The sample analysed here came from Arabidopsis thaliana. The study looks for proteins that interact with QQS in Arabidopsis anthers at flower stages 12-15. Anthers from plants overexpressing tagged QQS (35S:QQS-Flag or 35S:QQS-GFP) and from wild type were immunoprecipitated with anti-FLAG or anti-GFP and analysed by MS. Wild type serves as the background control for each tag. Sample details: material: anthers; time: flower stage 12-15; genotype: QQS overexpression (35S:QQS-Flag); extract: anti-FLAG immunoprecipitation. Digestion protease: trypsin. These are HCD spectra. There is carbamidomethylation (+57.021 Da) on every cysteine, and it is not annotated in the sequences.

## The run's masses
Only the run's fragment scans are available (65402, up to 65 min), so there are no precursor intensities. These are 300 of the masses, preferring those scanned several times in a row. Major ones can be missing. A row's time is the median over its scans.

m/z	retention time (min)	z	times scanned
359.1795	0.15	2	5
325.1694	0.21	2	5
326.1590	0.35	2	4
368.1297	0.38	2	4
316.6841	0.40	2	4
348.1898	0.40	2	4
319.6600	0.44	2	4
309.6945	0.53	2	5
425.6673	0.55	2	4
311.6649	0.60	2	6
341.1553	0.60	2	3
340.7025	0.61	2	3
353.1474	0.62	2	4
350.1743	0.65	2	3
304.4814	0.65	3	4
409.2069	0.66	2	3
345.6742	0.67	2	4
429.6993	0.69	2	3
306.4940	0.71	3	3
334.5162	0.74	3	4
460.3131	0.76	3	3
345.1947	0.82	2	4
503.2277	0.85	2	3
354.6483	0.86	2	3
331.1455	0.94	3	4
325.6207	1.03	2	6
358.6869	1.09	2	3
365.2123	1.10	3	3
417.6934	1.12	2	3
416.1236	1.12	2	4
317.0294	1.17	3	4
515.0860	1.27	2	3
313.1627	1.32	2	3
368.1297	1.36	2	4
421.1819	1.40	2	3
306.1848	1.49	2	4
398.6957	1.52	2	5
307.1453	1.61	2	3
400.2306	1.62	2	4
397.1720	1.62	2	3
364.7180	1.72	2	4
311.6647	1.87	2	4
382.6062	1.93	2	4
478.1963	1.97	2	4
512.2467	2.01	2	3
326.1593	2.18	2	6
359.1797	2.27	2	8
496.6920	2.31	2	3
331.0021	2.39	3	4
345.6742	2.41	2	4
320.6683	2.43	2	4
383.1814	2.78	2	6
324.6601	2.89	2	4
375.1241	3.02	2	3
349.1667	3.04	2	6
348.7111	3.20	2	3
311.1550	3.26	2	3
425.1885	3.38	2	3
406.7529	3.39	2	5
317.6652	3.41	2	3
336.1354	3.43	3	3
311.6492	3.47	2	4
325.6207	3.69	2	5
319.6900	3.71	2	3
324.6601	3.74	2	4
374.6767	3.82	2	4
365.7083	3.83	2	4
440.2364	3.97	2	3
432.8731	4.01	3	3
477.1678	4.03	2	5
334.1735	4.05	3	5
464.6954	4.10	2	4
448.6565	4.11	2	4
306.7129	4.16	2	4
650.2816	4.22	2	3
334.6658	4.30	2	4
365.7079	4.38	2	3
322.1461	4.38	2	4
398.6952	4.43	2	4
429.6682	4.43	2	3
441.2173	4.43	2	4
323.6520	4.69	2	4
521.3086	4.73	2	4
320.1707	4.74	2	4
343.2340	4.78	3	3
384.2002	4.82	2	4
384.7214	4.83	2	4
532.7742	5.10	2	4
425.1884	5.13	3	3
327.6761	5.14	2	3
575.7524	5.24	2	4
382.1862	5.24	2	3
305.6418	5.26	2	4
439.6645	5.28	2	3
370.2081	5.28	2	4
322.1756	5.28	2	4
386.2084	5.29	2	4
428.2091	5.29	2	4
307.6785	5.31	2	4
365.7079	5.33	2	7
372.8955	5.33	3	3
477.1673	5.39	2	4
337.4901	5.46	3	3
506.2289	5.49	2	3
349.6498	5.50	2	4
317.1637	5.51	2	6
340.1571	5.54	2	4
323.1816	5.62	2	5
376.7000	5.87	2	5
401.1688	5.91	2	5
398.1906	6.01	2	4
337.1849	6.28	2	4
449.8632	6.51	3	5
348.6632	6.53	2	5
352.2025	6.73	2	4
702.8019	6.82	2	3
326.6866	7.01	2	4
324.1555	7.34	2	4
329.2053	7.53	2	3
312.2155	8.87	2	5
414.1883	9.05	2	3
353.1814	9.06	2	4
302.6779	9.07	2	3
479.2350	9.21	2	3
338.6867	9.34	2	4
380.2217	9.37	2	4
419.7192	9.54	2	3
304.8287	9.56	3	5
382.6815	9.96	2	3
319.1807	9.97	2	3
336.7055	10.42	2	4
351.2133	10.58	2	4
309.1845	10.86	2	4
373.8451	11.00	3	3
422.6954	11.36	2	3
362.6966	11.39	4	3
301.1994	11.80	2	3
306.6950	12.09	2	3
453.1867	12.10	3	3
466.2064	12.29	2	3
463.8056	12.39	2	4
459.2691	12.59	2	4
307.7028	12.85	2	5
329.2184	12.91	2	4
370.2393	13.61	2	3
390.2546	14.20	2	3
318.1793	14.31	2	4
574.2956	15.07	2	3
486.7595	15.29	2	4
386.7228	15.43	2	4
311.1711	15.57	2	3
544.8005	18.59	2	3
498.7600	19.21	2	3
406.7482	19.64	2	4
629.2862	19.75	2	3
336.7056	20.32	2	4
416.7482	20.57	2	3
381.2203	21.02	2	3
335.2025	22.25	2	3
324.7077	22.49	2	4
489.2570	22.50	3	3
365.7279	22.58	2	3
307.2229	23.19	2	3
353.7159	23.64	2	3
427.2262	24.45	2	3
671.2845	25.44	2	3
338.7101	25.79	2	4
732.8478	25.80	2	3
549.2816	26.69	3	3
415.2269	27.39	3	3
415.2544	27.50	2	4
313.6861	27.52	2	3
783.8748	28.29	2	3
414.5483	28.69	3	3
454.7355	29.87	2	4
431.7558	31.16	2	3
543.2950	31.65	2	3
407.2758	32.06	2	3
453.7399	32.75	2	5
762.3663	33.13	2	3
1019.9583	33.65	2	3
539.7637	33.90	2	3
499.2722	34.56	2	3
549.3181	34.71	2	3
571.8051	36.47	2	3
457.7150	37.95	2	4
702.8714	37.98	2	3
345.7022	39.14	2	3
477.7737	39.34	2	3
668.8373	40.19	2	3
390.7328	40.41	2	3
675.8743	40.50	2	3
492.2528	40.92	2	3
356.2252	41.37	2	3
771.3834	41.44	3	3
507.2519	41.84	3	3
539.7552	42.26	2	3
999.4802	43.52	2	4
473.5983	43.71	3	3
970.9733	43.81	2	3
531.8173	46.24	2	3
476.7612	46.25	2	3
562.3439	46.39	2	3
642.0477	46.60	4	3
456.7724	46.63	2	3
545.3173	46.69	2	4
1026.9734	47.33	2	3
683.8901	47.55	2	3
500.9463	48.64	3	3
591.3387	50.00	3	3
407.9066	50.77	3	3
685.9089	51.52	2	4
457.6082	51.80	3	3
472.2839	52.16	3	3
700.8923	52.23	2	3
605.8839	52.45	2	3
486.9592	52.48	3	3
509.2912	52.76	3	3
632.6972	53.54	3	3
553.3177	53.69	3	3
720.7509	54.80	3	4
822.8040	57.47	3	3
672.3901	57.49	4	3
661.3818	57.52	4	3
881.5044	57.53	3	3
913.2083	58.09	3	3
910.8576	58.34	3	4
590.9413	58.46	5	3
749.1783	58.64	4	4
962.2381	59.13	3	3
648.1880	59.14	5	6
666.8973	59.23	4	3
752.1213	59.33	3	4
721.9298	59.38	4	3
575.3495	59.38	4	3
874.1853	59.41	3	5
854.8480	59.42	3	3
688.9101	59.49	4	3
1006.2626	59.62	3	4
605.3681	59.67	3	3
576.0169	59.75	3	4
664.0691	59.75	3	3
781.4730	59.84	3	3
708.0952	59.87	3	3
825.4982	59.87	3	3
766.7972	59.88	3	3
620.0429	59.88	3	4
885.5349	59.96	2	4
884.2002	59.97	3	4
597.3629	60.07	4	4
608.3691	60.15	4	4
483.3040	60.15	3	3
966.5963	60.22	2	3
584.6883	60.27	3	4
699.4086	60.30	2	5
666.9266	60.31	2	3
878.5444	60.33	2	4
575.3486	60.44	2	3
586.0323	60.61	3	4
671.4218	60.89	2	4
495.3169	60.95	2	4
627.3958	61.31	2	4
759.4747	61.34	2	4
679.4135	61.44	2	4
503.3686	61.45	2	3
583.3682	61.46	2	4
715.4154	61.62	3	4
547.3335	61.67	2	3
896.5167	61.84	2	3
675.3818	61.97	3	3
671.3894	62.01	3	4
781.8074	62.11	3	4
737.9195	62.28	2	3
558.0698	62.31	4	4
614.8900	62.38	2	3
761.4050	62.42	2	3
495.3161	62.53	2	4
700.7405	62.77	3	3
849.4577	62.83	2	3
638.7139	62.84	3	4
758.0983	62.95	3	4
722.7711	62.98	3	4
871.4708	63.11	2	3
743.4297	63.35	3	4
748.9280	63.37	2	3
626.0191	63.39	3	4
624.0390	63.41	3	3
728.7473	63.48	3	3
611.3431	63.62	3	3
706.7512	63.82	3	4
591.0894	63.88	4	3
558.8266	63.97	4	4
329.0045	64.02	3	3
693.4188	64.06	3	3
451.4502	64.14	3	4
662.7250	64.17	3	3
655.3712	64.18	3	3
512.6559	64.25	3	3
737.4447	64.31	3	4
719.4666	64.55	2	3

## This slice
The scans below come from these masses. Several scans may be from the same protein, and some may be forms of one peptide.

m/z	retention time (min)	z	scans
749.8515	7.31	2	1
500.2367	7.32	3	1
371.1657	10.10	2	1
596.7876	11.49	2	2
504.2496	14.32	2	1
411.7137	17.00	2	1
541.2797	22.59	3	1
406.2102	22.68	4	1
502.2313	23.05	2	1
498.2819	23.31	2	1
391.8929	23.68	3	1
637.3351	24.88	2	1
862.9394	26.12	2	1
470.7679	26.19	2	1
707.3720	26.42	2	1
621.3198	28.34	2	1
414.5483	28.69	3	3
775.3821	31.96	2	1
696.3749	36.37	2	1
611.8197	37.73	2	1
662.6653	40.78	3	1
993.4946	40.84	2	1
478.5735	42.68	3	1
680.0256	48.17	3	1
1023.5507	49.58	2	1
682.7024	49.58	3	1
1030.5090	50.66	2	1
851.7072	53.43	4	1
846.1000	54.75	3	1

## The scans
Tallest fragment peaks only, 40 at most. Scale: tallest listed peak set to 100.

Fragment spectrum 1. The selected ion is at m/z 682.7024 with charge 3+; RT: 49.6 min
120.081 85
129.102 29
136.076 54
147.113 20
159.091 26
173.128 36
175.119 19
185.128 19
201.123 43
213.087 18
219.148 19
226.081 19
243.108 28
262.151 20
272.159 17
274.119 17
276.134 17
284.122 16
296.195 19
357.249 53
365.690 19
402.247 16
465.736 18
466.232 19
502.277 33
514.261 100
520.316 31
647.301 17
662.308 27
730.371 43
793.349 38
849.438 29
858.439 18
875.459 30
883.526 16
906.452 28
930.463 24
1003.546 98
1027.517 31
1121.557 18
Peak assignments: imm. F 120.081, y1-18 129.102, imm. Y 136.076, y1 147.113, a2 173.128, IA internal 185.128, b2 201.123, PD internal 213.087, QN internal 243.108, SIA internal 272.159, FQ internal 276.134, APD internal 284.122, b3-18 296.195, y3 357.249, y9^2 502.277, y4 520.316, PDATVY internal 647.301, b8-17 858.439, b8 875.459, y9 1003.546
Best match: LSIATFQNPAPDATVYPLK
Match probability: 0.90
Lower-ranked matches: none
Protein: Naringenin,2-oxoglutarate 3-dioxygenase (F3H, Q9S818)

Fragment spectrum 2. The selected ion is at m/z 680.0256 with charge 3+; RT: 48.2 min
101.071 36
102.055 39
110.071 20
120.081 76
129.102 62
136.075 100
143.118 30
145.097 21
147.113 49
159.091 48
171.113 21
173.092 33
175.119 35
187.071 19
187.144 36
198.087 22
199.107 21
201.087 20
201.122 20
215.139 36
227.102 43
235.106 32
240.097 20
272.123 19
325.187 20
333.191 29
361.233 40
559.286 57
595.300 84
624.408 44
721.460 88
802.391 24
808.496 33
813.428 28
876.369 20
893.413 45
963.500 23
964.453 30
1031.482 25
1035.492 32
Peak assignments: imm. Q 101.071, a1 102.055, y1-18 129.102, y1 147.113, a2 173.092, b2 201.087, b3 272.123, y7^2 361.233, y6 624.408, y7 721.460, y8 808.496
Best match: EAAVCLSELEQSPPPAVLK
Match probability: 0.90
Lower-ranked matches: none
Protein: Sister chromatid cohesion protein PDS5 homolog A (PDS5A, B6EUB3)

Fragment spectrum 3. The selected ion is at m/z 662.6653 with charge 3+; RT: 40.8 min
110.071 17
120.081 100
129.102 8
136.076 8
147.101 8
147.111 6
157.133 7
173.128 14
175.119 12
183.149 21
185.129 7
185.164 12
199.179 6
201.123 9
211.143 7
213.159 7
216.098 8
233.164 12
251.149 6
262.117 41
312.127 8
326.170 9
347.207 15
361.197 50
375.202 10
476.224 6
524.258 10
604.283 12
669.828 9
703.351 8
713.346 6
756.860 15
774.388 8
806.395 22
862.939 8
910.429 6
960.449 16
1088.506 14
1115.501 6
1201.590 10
Peak assignments: imm. H 110.071, imm. F 120.081, y1 175.119, IV-28 internal 185.164, IV internal 213.159, HL internal 251.149, b3 262.117, SSH internal 312.127, a4 347.207, y2 361.197, b4 375.202, y3 476.224, y4 604.283, y11^2 669.828, y5 703.351, y12^2 713.346, y13^2 756.860, y6 774.388, y14^2 806.395, y15^2 862.939, y8 960.449, y9 1088.506, y10 1201.590
Best match: GGFIVSSHLQGEAVQDWR
Match probability: 0.99
Lower-ranked matches: none
Protein: Naringenin,2-oxoglutarate 3-dioxygenase (F3H, Q9S818)

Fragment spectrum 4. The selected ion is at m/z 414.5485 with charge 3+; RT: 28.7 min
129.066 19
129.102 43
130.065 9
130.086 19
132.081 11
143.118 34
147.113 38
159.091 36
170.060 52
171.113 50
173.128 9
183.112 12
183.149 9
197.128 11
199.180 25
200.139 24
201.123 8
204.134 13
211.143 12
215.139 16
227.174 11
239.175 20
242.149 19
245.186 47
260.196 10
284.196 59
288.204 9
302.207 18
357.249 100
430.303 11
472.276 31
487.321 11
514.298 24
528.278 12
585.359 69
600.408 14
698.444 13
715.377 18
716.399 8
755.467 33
Peak assignments: y1-18 129.102, y1-17 130.086, y1 147.113, imm. W 159.091, y9^2 528.278, y6 715.377
Best match: WPDKPEGWVK
Match probability: 0.90
Lower-ranked matches: none
Protein: Naringenin,2-oxoglutarate 3-dioxygenase (F3H, Q9S818)
Likely interfering peptide: AGIIDPLK/2 at m/z 413.76, with b2 129.066, b3 242.149, y2 260.196, y3 357.249, y4 472.276, y5 585.359, y6 698.444, y7 755.467

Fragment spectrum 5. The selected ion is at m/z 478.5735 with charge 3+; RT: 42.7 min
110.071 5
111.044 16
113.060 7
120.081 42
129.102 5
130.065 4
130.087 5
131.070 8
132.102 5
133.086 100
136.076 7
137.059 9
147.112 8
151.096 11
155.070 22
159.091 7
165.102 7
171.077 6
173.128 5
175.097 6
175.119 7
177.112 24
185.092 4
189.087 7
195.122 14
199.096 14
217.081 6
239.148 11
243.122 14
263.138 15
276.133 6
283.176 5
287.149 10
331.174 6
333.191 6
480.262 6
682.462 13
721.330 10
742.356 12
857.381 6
Peak assignments: y1 175.119, y3-17^2 217.081, y6 721.330
Best match: AEASQIISALCDR
Match probability: 0.60
Lower-ranked matches: none
Protein: Sister chromatid cohesion protein PDS5 homolog A (PDS5A, B6EUB3), if the peptide is right

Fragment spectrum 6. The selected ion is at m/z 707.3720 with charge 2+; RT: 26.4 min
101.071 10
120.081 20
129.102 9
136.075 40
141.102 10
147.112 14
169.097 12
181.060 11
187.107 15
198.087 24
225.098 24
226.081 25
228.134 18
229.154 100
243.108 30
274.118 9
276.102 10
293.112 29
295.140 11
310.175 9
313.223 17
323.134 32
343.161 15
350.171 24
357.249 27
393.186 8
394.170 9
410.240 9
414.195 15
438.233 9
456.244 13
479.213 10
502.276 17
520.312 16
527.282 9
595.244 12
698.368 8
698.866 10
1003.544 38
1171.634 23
Against scan 1, the neutral mass is about 632.36 Da lighter. Shared peaks include that scan's y1, y3, y4, y9 and y9^2. Shifted by that mass: that scan's b8 to 243.108 (b2 here).
Peak assignments: a1 101.071, y1-18 129.102, imm. Y 136.075, PA-28 internal 141.102, y1 147.112, PA internal 169.097, b2-18 225.098, b2-17 226.081, b2 243.108, b3-17 323.134, y3 357.249, b4-18 393.186, b4-17 394.170, y9^2 502.276, y4 520.312, precursor-18^2 698.368, precursor-18^2 isotope 698.866, y9 1003.544, y11 1171.634
Best match: QNPAPDATVYPLK
Match probability: 0.90
Lower-ranked matches: none
Protein: Naringenin,2-oxoglutarate 3-dioxygenase (F3H, Q9S818)

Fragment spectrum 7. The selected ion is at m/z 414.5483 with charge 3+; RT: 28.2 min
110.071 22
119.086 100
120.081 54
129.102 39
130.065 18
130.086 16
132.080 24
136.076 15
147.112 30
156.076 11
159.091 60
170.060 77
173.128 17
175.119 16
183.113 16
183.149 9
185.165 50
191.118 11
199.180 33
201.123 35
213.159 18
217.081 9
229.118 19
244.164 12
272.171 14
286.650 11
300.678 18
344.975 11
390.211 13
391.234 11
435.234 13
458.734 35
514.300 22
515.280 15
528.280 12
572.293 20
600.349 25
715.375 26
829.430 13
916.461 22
Same precursor as scan 4. The peaks in common include scan 4's y1, y6 and y9^2.
Peak assignments: y1-18 129.102, y1-17 130.086, y1 147.112, imm. W 159.091, y9^2 528.280, y6 715.375
Best match: WPDKPEGWVK
Match probability: 0.90
Lower-ranked matches: none
Protein: Naringenin,2-oxoglutarate 3-dioxygenase (F3H, Q9S818)
Likely interfering peptide: VLISGSIHYPR/3 at m/z 414.57, with y1 175.119, b2 213.159, y2 272.171, y3 435.234, y4 572.293, y7 829.430, y8 916.461

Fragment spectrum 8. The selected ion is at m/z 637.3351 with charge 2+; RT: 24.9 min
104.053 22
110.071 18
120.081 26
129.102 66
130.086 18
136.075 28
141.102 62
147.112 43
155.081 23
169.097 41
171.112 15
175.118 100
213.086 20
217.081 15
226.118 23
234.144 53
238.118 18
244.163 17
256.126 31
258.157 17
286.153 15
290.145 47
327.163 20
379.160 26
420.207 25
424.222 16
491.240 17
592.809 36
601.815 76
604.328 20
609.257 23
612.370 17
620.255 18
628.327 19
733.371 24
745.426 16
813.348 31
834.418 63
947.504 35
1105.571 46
Peak assignments: y1-18 129.102, y1-17 130.086, a2 141.102, y1 147.112, PG internal 155.081, b2 169.097, ES internal 217.081, b3 226.118, y2 234.144, PGT-18 internal 238.118, PGT internal 256.126, b4 327.163, y4 420.207, y5 491.240, y12-18^2 592.809, y12^2 601.815, y6 604.328, precursor-18^2 628.327, y7 733.371, y8 834.418, y9 947.504, y11 1105.571
Best match: APGTLTELAGESK
Match probability: 0.99
Lower-ranked matches: none
Protein: Naringenin,2-oxoglutarate 3-dioxygenase (F3H, Q9S818)

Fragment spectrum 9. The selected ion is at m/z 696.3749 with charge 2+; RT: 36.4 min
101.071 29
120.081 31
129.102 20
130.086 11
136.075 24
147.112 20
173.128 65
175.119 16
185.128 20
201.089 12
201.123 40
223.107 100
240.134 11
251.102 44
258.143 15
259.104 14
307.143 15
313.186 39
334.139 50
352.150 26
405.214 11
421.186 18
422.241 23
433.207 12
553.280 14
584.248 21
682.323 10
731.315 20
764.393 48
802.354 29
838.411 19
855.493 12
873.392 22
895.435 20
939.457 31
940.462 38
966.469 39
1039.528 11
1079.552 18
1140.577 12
Peak assignments: imm. Q 101.071, imm. Y 136.075, y1 175.119, b2 185.128, b3 313.186, y6 764.393, y7 895.435, y8 966.469, y9 1079.552
Best match: IAQIAMPVYETR
Match probability: 0.99
Lower-ranked matches: none
Protein: Sister chromatid cohesion protein PDS5 homolog A (PDS5A, B6EUB3)

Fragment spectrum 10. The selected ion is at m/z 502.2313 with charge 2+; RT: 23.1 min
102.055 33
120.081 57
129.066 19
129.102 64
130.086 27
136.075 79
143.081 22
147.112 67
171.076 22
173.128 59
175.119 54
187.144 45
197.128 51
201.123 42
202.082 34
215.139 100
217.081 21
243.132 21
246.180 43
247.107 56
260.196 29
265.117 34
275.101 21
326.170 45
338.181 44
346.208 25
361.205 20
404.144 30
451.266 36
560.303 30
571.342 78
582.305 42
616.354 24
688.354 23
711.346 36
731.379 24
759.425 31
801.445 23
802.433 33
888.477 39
Peak assignments: a1 102.055, imm. Y 136.075, y1 175.119, a2 265.117, b2-18 275.101, y2 338.181, b3-18 404.144, y3 451.266, y4 582.305, y5 711.346
Best match: EYEMIYR
Match probability: 0.99
Lower-ranked matches: none
Protein: Sister chromatid cohesion protein PDS5 homolog A (PDS5A, B6EUB3)

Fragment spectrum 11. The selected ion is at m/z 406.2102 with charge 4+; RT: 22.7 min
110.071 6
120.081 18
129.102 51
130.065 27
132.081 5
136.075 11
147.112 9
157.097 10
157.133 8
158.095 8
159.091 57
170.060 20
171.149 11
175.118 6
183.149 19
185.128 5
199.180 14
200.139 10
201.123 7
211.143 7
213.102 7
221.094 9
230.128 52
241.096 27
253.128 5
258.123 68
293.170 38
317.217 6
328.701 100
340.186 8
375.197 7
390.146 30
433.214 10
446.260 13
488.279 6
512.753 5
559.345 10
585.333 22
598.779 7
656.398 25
Peak assignments: imm. H 110.071, imm. F 120.081, y1-17 158.095, a2 171.149, y1 175.118, y4 433.214, y9^2 512.753, y11^2 598.779
Best match: VVNLGDHGHFLSNGR
Match probability: 0.50
Lower-ranked matches: none
Protein: Naringenin,2-oxoglutarate 3-dioxygenase (F3H, Q9S818), if the peptide is right

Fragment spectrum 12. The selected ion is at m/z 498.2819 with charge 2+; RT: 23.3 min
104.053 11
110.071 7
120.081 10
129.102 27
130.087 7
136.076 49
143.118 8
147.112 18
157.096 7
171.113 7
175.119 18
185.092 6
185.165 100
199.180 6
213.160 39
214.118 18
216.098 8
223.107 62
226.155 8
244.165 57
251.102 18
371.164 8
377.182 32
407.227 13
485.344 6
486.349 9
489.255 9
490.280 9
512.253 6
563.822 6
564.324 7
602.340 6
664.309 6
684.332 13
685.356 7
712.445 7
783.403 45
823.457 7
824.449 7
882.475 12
Peak assignments: y1-18 129.102, y1-17 130.087, imm. Y 136.076, y1 147.112, a2 185.165, b2 213.160, VN internal 214.118, y2-18 226.155, y2 244.165, VNY internal 377.182, y3 407.227, y5 684.332, y6 783.403, y7 882.475
Best match: IVVNYYPK
Match probability: 0.99
Lower-ranked matches: none
Protein: Naringenin,2-oxoglutarate 3-dioxygenase (F3H, Q9S818)

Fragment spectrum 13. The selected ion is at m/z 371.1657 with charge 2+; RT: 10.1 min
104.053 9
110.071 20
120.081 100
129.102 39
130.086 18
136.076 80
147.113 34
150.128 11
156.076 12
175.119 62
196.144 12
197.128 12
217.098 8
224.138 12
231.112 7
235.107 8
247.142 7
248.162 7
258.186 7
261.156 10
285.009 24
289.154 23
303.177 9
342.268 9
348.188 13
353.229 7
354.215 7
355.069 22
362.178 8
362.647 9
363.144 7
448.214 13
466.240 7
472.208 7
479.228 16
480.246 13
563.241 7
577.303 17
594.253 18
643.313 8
Peak assignments: imm. M 104.053, imm. F 120.081, y1-18 129.102, y1-17 130.086, y1 147.113, y5-18^2 231.112, a2 235.107, y3 261.156, y4 348.188, precursor-17^2 362.647, y5 479.228, y6 594.253
Best match: FDMSGGK
Match probability: 0.99
Lower-ranked matches: none
Protein: Naringenin,2-oxoglutarate 3-dioxygenase (F3H, Q9S818)

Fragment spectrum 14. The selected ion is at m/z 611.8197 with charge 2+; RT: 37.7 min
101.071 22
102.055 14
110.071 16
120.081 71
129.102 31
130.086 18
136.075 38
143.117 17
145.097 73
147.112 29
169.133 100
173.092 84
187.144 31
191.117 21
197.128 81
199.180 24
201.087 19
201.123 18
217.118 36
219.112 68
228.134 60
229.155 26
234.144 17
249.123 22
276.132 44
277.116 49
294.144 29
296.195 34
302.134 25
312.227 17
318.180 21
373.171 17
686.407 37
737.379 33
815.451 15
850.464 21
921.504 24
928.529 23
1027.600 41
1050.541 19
Peak assignments: imm. Q 101.071, imm. E 102.055, imm. F 120.081, y1-18 129.102, y1-17 130.086, a2 145.097, y1 147.112, b2 173.092, y2-17 217.118, y2 234.144, b3 302.134, b4 373.171, y6 737.379, y7 850.464, y8 921.504, y9 1050.541
Best match: TAEAIDQFLSK
Match probability: 0.99
Lower-ranked matches: none
Protein: hypothetical protein (AT9943_LOCUS20646, A0A7G2FCR6)

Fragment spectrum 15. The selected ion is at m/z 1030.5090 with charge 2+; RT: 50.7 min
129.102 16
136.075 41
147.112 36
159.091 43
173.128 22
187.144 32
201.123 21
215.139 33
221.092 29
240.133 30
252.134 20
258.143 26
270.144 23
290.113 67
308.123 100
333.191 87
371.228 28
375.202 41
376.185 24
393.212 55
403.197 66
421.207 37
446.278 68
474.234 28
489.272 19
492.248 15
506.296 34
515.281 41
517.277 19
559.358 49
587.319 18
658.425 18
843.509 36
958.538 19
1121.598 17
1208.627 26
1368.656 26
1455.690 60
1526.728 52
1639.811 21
Peak assignments: y1-18 129.102, imm. Y 136.075, y1 147.112, imm. W 159.091, SI-28 internal 173.128, SI internal 201.123, b2 221.092, GSI-18 internal 240.133, GSI internal 258.143, b3-18 290.113, b3 308.123, y2 333.191, GSIL internal 371.228, a4 393.212, b4-18 403.197, b4 421.207, y3 446.278, y4 559.358, b6-18 587.319, y5 658.425, y7 843.509, y8 958.538, y9 1121.598, y10 1208.627, y11 1368.656, y12 1455.690, y13 1526.728, y14 1639.811
Best match: YGSILASCSYDGQVILWK
Match probability: 0.99
Lower-ranked matches: none
Protein: Protein transport protein SEC13 homolog B (SEC13B, O64740)

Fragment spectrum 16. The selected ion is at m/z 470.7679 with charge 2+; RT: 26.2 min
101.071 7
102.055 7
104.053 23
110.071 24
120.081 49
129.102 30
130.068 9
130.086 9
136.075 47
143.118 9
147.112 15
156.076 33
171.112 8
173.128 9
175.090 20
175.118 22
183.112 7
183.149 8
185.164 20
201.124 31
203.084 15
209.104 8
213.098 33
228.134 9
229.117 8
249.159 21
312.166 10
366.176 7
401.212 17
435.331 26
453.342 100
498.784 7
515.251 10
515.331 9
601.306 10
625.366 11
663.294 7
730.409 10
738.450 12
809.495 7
Peak assignments: imm. M 104.053, imm. H 110.071, y1-18 129.102, y1-17 130.086, y1 147.112, a2 175.090, b2 203.084, y5 625.366, y6 738.450, y7 809.495
Best match: MAILDHIK
Match probability: 0.99
Lower-ranked matches: none
Protein: Sister chromatid cohesion protein PDS5 homolog A (PDS5A, B6EUB3)

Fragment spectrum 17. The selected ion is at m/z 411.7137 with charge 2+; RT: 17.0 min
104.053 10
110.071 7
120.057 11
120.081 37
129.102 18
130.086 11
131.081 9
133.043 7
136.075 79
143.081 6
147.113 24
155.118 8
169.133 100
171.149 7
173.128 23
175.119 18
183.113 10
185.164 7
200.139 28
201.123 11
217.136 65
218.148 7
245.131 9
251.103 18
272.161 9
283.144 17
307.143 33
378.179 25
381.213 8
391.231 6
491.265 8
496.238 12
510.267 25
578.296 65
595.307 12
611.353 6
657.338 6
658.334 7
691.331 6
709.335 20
Peak assignments: imm. M 104.053, y1-18 129.102, y1-17 130.086, imm. C(cam) 133.043, y1 147.113, a2 217.136, b2 245.131, SLA internal 272.161, y2 307.143, y3 378.179, y4 491.265, y5 578.296, y6-18 691.331, y6 709.335
Best match: LMSLACK
Match probability: 0.99
Lower-ranked matches: none
Protein: Naringenin,2-oxoglutarate 3-dioxygenase (F3H, Q9S818)

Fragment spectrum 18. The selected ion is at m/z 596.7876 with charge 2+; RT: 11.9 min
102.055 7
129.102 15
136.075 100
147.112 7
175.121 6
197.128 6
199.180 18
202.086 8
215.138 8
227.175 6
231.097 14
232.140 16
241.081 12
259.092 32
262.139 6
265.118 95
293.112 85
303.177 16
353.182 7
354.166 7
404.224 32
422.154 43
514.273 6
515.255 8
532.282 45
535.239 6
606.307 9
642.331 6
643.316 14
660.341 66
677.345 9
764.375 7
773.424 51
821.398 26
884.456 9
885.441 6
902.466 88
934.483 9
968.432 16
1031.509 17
Peak assignments: a1 102.055, y1-18 129.102, y1 147.112, a2 231.097, b2-18 241.081, b2 259.092, y2 262.139, b3-18 354.166, y6 606.307, y7 677.345, y8 764.375, y9 821.398, y10 934.483
Best match: EEIGSASSGIDK
Match probability: 0.99
Lower-ranked matches: none
Protein: 6-phosphogluconate dehydrogenase, decarboxylating 1, chloroplastic (PGD1, Q9SH69)

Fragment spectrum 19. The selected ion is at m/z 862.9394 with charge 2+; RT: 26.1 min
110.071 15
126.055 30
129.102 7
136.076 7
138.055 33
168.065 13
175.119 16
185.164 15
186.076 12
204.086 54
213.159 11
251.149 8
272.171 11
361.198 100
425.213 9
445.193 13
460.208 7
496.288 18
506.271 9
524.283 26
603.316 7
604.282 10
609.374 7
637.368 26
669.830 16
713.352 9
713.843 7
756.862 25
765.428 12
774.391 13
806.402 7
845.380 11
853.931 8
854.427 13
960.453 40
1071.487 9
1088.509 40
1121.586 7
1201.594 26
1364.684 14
Compared with scan 3, the neutral mass is about 261.11 Da lighter. Recurring here: scan 3's y6, y8, y9, y10, y11^2, y12^2, y13^2 and y14^2.
Peak assignments: imm. H 110.071, y1 175.119, a2 185.164, b2 213.159, HL internal 251.149, y2 361.198, SSHL internal 425.213, a5 496.288, b5-18 506.271, b5 524.283, y4 604.282, a6 609.374, b6 637.368, y11^2 669.830, y12^2 713.352, y13^2 756.862, b7 765.428, y6 774.391, y14^2 806.402, precursor-18^2 853.931, precursor-17^2 854.427, y8 960.453, y9-17 1071.487, y9 1088.509, b11 1121.586, y10 1201.594, b13 1364.684
Best match: IVSSHLQGEAVQDWR
Match probability: 0.99
Lower-ranked matches: none
Protein: Naringenin,2-oxoglutarate 3-dioxygenase (F3H, Q9S818)

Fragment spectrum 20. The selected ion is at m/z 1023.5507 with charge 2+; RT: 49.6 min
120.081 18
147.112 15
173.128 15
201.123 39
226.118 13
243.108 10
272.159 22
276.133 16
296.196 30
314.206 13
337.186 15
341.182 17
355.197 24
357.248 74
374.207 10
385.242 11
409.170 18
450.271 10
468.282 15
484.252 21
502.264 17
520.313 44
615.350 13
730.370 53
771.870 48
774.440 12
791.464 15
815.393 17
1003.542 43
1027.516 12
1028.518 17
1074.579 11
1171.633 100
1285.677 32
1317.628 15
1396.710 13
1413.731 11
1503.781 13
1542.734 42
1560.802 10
The same neutral mass as scan 1, in a different charge state and at about the same time. The peaks in common include scan 1's b2, y1, y3, y4 and y9.
Peak assignments: imm. F 120.081, y1 147.112, a2 173.128, b2 201.123, QN internal 243.108, SIA internal 272.159, FQ internal 276.133, b3-18 296.196, b3 314.206, y3 357.248, YPL internal 374.207, b4 385.242, b5-18 468.282, y4 520.313, b6-18 615.350, y7-17 774.440, y7 791.464, y9 1003.542, y10 1074.579, y11 1171.633, y12 1285.677, y13-17 1396.710, y13 1413.731, y14 1560.802
Best match: LSIATFQNPAPDATVYPLK
Match probability: 0.99
Lower-ranked matches: none
Protein: Naringenin,2-oxoglutarate 3-dioxygenase (F3H, Q9S818)

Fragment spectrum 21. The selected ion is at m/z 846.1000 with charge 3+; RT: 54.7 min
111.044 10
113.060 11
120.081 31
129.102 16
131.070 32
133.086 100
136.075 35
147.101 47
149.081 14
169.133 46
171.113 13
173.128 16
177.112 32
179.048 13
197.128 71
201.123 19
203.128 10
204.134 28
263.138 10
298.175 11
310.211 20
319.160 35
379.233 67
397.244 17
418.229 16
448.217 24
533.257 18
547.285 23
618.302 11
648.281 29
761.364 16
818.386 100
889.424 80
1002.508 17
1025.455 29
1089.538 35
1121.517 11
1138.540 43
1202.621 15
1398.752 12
Peak assignments: imm. F 120.081, y1-18 129.102, imm. Y 136.075, PV-28 internal 169.133, b2 171.113, IS-28 internal 173.128, PV internal 197.128, IS internal 201.123, y2 204.134, IPV internal 310.211, y3 319.160, PVIS internal 397.244, y4 418.229, b4 448.217, y5 533.257, b5 547.285, y6 648.281, y7 761.364, y8 818.386, y9 889.424, y10 1002.508, b9 1025.455, y11 1089.538, b10-17 1121.517, b10 1138.540, y12 1202.621, y14 1398.752
Best match: VAYNVFSDEIPVISLAGIDDVDGK
Match probability: 0.99
Lower-ranked matches: none
Protein: Naringenin,2-oxoglutarate 3-dioxygenase (F3H, Q9S818)

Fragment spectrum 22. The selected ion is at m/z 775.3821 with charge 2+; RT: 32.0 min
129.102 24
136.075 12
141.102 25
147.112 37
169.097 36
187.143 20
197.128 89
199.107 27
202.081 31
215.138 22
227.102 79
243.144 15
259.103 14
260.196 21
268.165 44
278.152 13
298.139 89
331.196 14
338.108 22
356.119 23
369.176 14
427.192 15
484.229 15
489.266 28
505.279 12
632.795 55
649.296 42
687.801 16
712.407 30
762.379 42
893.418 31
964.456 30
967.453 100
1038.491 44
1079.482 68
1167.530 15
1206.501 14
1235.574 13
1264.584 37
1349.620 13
Peak assignments: y1-18 129.102, imm. Y 136.075, AP-28 internal 141.102, y1 147.112, AP internal 169.097, a2 187.143, b2-18 197.128, PE-28 internal 199.107, b2 215.138, PE internal 227.102, b3-18 268.165, y2 278.152, APE internal 298.139, APEA internal 369.176, y7-17^2 427.192, y8^2 484.229, y4 505.279, y11^2 632.795, y8 967.453, y9 1038.491, y10 1167.530, y11 1264.584
Best match: ITAPEAPYSDNIMK
Match probability: 0.99
Lower-ranked matches: none
Protein: Sister chromatid cohesion protein PDS5 homolog A (PDS5A, B6EUB3)
Likely interfering peptide: SNGGGVDAMLCGGDIK/2 at m/z 775.85, with b2 202.081, b3 259.103, y2 260.196, y5 489.266, y6 649.296, y7 762.379, y8 893.418, y9 964.456, y10 1079.482, y12 1235.574, y14 1349.620

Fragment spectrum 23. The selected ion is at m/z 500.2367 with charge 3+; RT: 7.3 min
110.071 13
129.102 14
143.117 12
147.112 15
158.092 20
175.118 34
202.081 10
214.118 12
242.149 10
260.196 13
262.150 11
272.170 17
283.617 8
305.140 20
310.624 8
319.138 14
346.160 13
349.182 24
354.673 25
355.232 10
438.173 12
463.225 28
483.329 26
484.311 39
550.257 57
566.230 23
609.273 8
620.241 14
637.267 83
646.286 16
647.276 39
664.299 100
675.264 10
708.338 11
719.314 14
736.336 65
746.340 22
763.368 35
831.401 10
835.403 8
Peak assignments: imm. H 110.071, a2 158.092, y1 175.118, NS internal 202.081, VN internal 214.118, y2 262.150, b5^2 283.617, b6-17^2 310.624, b6^2 319.138, y3 349.182, b4 438.173, y4 463.225, y5 550.257, b5 566.230, a6 609.273, b6-17 620.241, b6 637.267, y6-18 646.286, y6-17 647.276, y6 664.299, a7 708.338, b7-17 719.314, b7 736.336, y7-17 746.340, y7 763.368, b8 835.403
Best match: NADHQAVVNSNSSR
Match probability: 0.99
Lower-ranked matches: none
Protein: Naringenin,2-oxoglutarate 3-dioxygenase (F3H, Q9S818)

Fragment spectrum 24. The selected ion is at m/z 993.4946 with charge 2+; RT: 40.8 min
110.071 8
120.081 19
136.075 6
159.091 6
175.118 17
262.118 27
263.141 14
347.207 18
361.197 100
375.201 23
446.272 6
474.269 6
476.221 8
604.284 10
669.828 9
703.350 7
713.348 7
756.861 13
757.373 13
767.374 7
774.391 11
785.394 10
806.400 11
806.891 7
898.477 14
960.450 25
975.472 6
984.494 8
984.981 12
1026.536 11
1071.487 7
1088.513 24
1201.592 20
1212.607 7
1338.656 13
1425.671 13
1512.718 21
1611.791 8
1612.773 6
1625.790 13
Same neutral mass as scan 3, in a different charge state and at about the same time. The peaks in common include that scan's y6, y8, y9, y10, y11^2, y12^2, y13^2 and y14^2.
Peak assignments: imm. H 110.071, imm. F 120.081, imm. W 159.091, y1 175.118, b3 262.118, a4 347.207, y2 361.197, b4 375.201, a5 446.272, b5 474.269, y3 476.221, y4 604.284, y11^2 669.828, y5 703.350, y12^2 713.348, y13^2 756.861, y6-17 757.373, b8-18 767.374, y6 774.391, b8 785.394, y14^2 806.400, b9 898.477, y8 960.450, precursor-18^2 984.494, precursor-17^2 984.981, b10 1026.536, y9-17 1071.487, y9 1088.513, y10 1201.592, b12 1212.607, y11 1338.656, y12 1425.671, y13 1512.718, y14 1611.791, b16 1625.790
Best match: GGFIVSSHLQGEAVQDWR
Match probability: 0.99
Lower-ranked matches: none
Protein: Naringenin,2-oxoglutarate 3-dioxygenase (F3H, Q9S818)

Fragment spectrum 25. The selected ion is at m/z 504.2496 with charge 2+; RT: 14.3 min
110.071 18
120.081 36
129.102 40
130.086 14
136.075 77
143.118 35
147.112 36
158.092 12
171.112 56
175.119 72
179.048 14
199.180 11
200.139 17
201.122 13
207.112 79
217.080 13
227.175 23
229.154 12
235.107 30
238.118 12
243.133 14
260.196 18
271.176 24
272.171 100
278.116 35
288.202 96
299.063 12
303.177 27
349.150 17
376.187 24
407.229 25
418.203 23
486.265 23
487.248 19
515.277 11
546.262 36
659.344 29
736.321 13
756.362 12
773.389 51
Peak assignments: imm. Y 136.075, y1-17 158.092, y1 175.119, a2 207.112, b2 235.107, y3 303.177, b3 349.150, y4 418.203, y5 546.262, y6 659.344, y7-17 756.362, y7 773.389
Best match: AYNLQDAGR
Match probability: 0.99
Lower-ranked matches: none
Protein: Bifunctional riboflavin biosynthesis protein RIBA 1, chloroplastic (RIBA1, P47924)

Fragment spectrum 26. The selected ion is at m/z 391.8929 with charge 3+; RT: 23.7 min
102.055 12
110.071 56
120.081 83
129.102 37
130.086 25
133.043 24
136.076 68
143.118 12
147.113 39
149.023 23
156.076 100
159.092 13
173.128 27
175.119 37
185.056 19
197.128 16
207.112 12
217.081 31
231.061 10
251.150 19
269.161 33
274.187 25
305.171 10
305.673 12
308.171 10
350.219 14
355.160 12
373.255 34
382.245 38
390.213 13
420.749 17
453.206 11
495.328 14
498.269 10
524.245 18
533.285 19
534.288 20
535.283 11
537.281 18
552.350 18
Peak assignments: imm. H 110.071, y1-18 129.102, y1-17 130.086, imm. Y 136.076, y1 147.113, a2 207.112, AVH internal 308.171, y8^2 420.749
Best match: YAVHALASITK
Match probability: 0.60
Lower-ranked matches: none
Protein: Sister chromatid cohesion protein PDS5 homolog A (PDS5A, B6EUB3), if the peptide is right
Likely interfering peptide: SLHDALCVVR/3 at m/z 390.54, with y1 175.119, y2 274.187, y3 373.255, b4 453.206, b5 524.245, y4 533.285

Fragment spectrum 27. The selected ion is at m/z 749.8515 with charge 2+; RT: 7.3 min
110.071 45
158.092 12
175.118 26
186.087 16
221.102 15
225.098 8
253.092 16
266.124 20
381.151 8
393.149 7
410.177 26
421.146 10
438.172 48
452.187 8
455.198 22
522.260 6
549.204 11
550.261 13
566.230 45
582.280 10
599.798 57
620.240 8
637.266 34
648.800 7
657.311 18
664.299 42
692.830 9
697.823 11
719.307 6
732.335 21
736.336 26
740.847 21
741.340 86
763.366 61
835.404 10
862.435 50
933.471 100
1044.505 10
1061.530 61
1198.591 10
The same neutral mass as scan 23, at another charge and at about the same time. Recurring here: scan 23's b5, b6, b7, b8, y1, y5, y6 and y7.
Peak assignments: imm. H 110.071, a2 158.092, y1 175.118, b2 186.087, DH-28 internal 225.098, DH internal 253.092, HQ internal 266.124, DHQ internal 381.151, a4 410.177, b4-17 421.146, b4 438.172, ADHQ internal 452.187, y10-18^2 522.260, b5-17 549.204, y5 550.261, b5 566.230, y11^2 599.798, b6-17 620.240, b6 637.266, y12-17^2 648.800, y12^2 657.311, y6 664.299, y13^2 692.830, b7-17 719.307, b7 736.336, precursor-18^2 740.847, precursor-17^2 741.340, y7 763.366, b8 835.404, y8 862.435, y9 933.471, y10-17 1044.505, y10 1061.530, y11 1198.591
Best match: NADHQAVVNSNSSR
Match probability: 0.99
Lower-ranked matches: none
Protein: Naringenin,2-oxoglutarate 3-dioxygenase (F3H, Q9S818)

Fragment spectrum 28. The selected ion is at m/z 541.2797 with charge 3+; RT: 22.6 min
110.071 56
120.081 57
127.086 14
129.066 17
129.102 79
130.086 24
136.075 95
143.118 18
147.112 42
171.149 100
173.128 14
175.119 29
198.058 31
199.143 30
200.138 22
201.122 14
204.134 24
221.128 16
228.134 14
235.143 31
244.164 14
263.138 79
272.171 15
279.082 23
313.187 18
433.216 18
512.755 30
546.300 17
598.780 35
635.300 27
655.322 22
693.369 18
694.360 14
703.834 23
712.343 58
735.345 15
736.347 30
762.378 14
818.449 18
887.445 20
Peak assignments: imm. H 110.071, imm. F 120.081, a2 171.149, LS-28 internal 173.128, y1 175.119, b2 199.143, NL-28 internal 200.138, LS internal 201.122, NL internal 228.134, b3 313.187, y4 433.216, y9^2 512.755, y5 546.300, y11^2 598.780, y12^2 655.322, y6 693.369, y13-17^2 703.834, y13^2 712.343, y8 887.445
Best match: VVNLGDHGHFLSNGR
Match probability: 0.99
Lower-ranked matches: none
Protein: Naringenin,2-oxoglutarate 3-dioxygenase (F3H, Q9S818)

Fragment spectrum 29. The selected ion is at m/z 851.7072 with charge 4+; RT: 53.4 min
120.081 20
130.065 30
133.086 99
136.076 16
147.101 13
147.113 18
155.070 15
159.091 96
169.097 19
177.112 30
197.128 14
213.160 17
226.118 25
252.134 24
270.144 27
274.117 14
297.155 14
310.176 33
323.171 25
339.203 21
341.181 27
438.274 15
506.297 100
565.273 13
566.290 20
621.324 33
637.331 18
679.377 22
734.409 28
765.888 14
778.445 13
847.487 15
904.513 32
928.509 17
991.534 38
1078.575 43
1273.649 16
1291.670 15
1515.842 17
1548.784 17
Peak assignments: imm. Y 136.076, y1 147.113, imm. W 159.091, AP internal 169.097, PV internal 197.128, LV internal 213.160, APG internal 226.118, PAT-18 internal 252.134, PAT internal 270.144, SW internal 274.117, APGA internal 297.155, y2 310.176, PGAL internal 339.203, APAT internal 341.181, PGALV internal 438.274, y4 506.297, b5 565.273, y5 621.324, b13-18^2 637.331, y6 734.409, b15-18^2 765.888, y7 847.487, y8 904.513, y19^2 928.509, y10 1078.575, b13-18 1273.649, b13 1291.670, y15 1515.842, b15 1548.784
Best match: IDQAHPVGVTSVSWAPATAPGALVSSGLLDPVYK
Match probability: 0.90
Lower-ranked matches: none
Protein: Protein transport protein SEC13 homolog B (SEC13B, O64740)

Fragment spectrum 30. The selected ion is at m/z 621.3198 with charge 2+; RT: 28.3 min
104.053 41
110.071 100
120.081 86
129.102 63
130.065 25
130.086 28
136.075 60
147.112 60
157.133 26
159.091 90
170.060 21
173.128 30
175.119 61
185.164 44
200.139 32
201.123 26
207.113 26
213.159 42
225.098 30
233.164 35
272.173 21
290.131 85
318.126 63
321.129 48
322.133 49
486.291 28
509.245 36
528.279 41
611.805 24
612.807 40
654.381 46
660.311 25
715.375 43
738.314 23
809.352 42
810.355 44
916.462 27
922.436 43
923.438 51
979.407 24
Same neutral mass as scan 4, in a different charge state and at about the same time. Shared peaks include scan 4's y1, y6 and y9^2.
Peak assignments: y1-18 129.102, y1-17 130.086, y1 147.112, imm. W 159.091, b4-18 509.245, y9^2 528.279, precursor-17^2 612.807, y6 715.375
Best match: WPDKPEGWVK
Match probability: 0.90
Lower-ranked matches: none
Protein: Naringenin,2-oxoglutarate 3-dioxygenase (F3H, Q9S818)

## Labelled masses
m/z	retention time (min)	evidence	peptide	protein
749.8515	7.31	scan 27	NADHQAVVNSNSSR	F3H
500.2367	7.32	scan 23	NADHQAVVNSNSSR	F3H
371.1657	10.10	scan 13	FDMSGGK	F3H
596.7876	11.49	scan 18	EEIGSASSGIDK	PGD1
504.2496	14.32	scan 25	AYNLQDAGR	RIBA1
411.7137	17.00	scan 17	LMSLACK	F3H
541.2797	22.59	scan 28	VVNLGDHGHFLSNGR	F3H
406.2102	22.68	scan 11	VVNLGDHGHFLSNGR (uncertain)	F3H, if the peptide is right
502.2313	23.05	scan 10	EYEMIYR	PDS5A
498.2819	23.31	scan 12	IVVNYYPK	F3H
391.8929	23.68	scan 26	YAVHALASITK (uncertain)	PDS5A, if the peptide is right
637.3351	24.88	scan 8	APGTLTELAGESK	F3H
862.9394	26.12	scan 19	IVSSHLQGEAVQDWR	F3H
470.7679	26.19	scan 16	MAILDHIK	PDS5A
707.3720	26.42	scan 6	QNPAPDATVYPLK	F3H
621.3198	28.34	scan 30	WPDKPEGWVK	F3H
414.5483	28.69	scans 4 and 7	WPDKPEGWVK	F3H
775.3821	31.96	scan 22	ITAPEAPYSDNIMK	PDS5A
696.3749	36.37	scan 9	IAQIAMPVYETR	PDS5A
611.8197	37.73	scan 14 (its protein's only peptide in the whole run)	TAEAIDQFLSK	hypothetical protein (A0A7G2FCR6) (rests on one peptide)
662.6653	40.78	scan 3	GGFIVSSHLQGEAVQDWR	F3H
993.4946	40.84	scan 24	GGFIVSSHLQGEAVQDWR	F3H
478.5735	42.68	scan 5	AEASQIISALCDR (uncertain)	PDS5A, if the peptide is right
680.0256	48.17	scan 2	EAAVCLSELEQSPPPAVLK	PDS5A
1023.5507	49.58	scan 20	LSIATFQNPAPDATVYPLK	F3H
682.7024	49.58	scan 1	LSIATFQNPAPDATVYPLK	F3H
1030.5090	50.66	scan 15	YGSILASCSYDGQVILWK	SEC13B
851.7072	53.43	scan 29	IDQAHPVGVTSVSWAPATAPGALVSSGLLDPVYK	SEC13B
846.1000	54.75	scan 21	VAYNVFSDEIPVISLAGIDDVDGK	F3H

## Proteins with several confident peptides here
- Scans 1, 3, 4, 6, 7, 8, 12, 13, 17, 19, 20, 21, 23, 24, 27, 28 and 30: 12 peptides of Naringenin,2-oxoglutarate 3-dioxygenase (F3H, Q9S818). These scans cover residues 2-14, 29-52, 103-109, 111-128, 146-155, 164-170, 197-204, 255-269 and 272-304 of its 358 residues. Scan 11 may belong here too.
- Scans 2, 9, 10, 16 and 22: 5 peptides of Sister chromatid cohesion protein PDS5 homolog A (PDS5A, B6EUB3). These scans cover residues 32-50, 86-99, 324-331, 752-763 and 990-996 of its 1605 residues. Scans 5 and 26 may belong here too.
- Scans 15 and 29: 2 peptides of Protein transport protein SEC13 homolog B (SEC13B, O64740). These scans cover residues 69-86 and 145-178 of its 302 residues.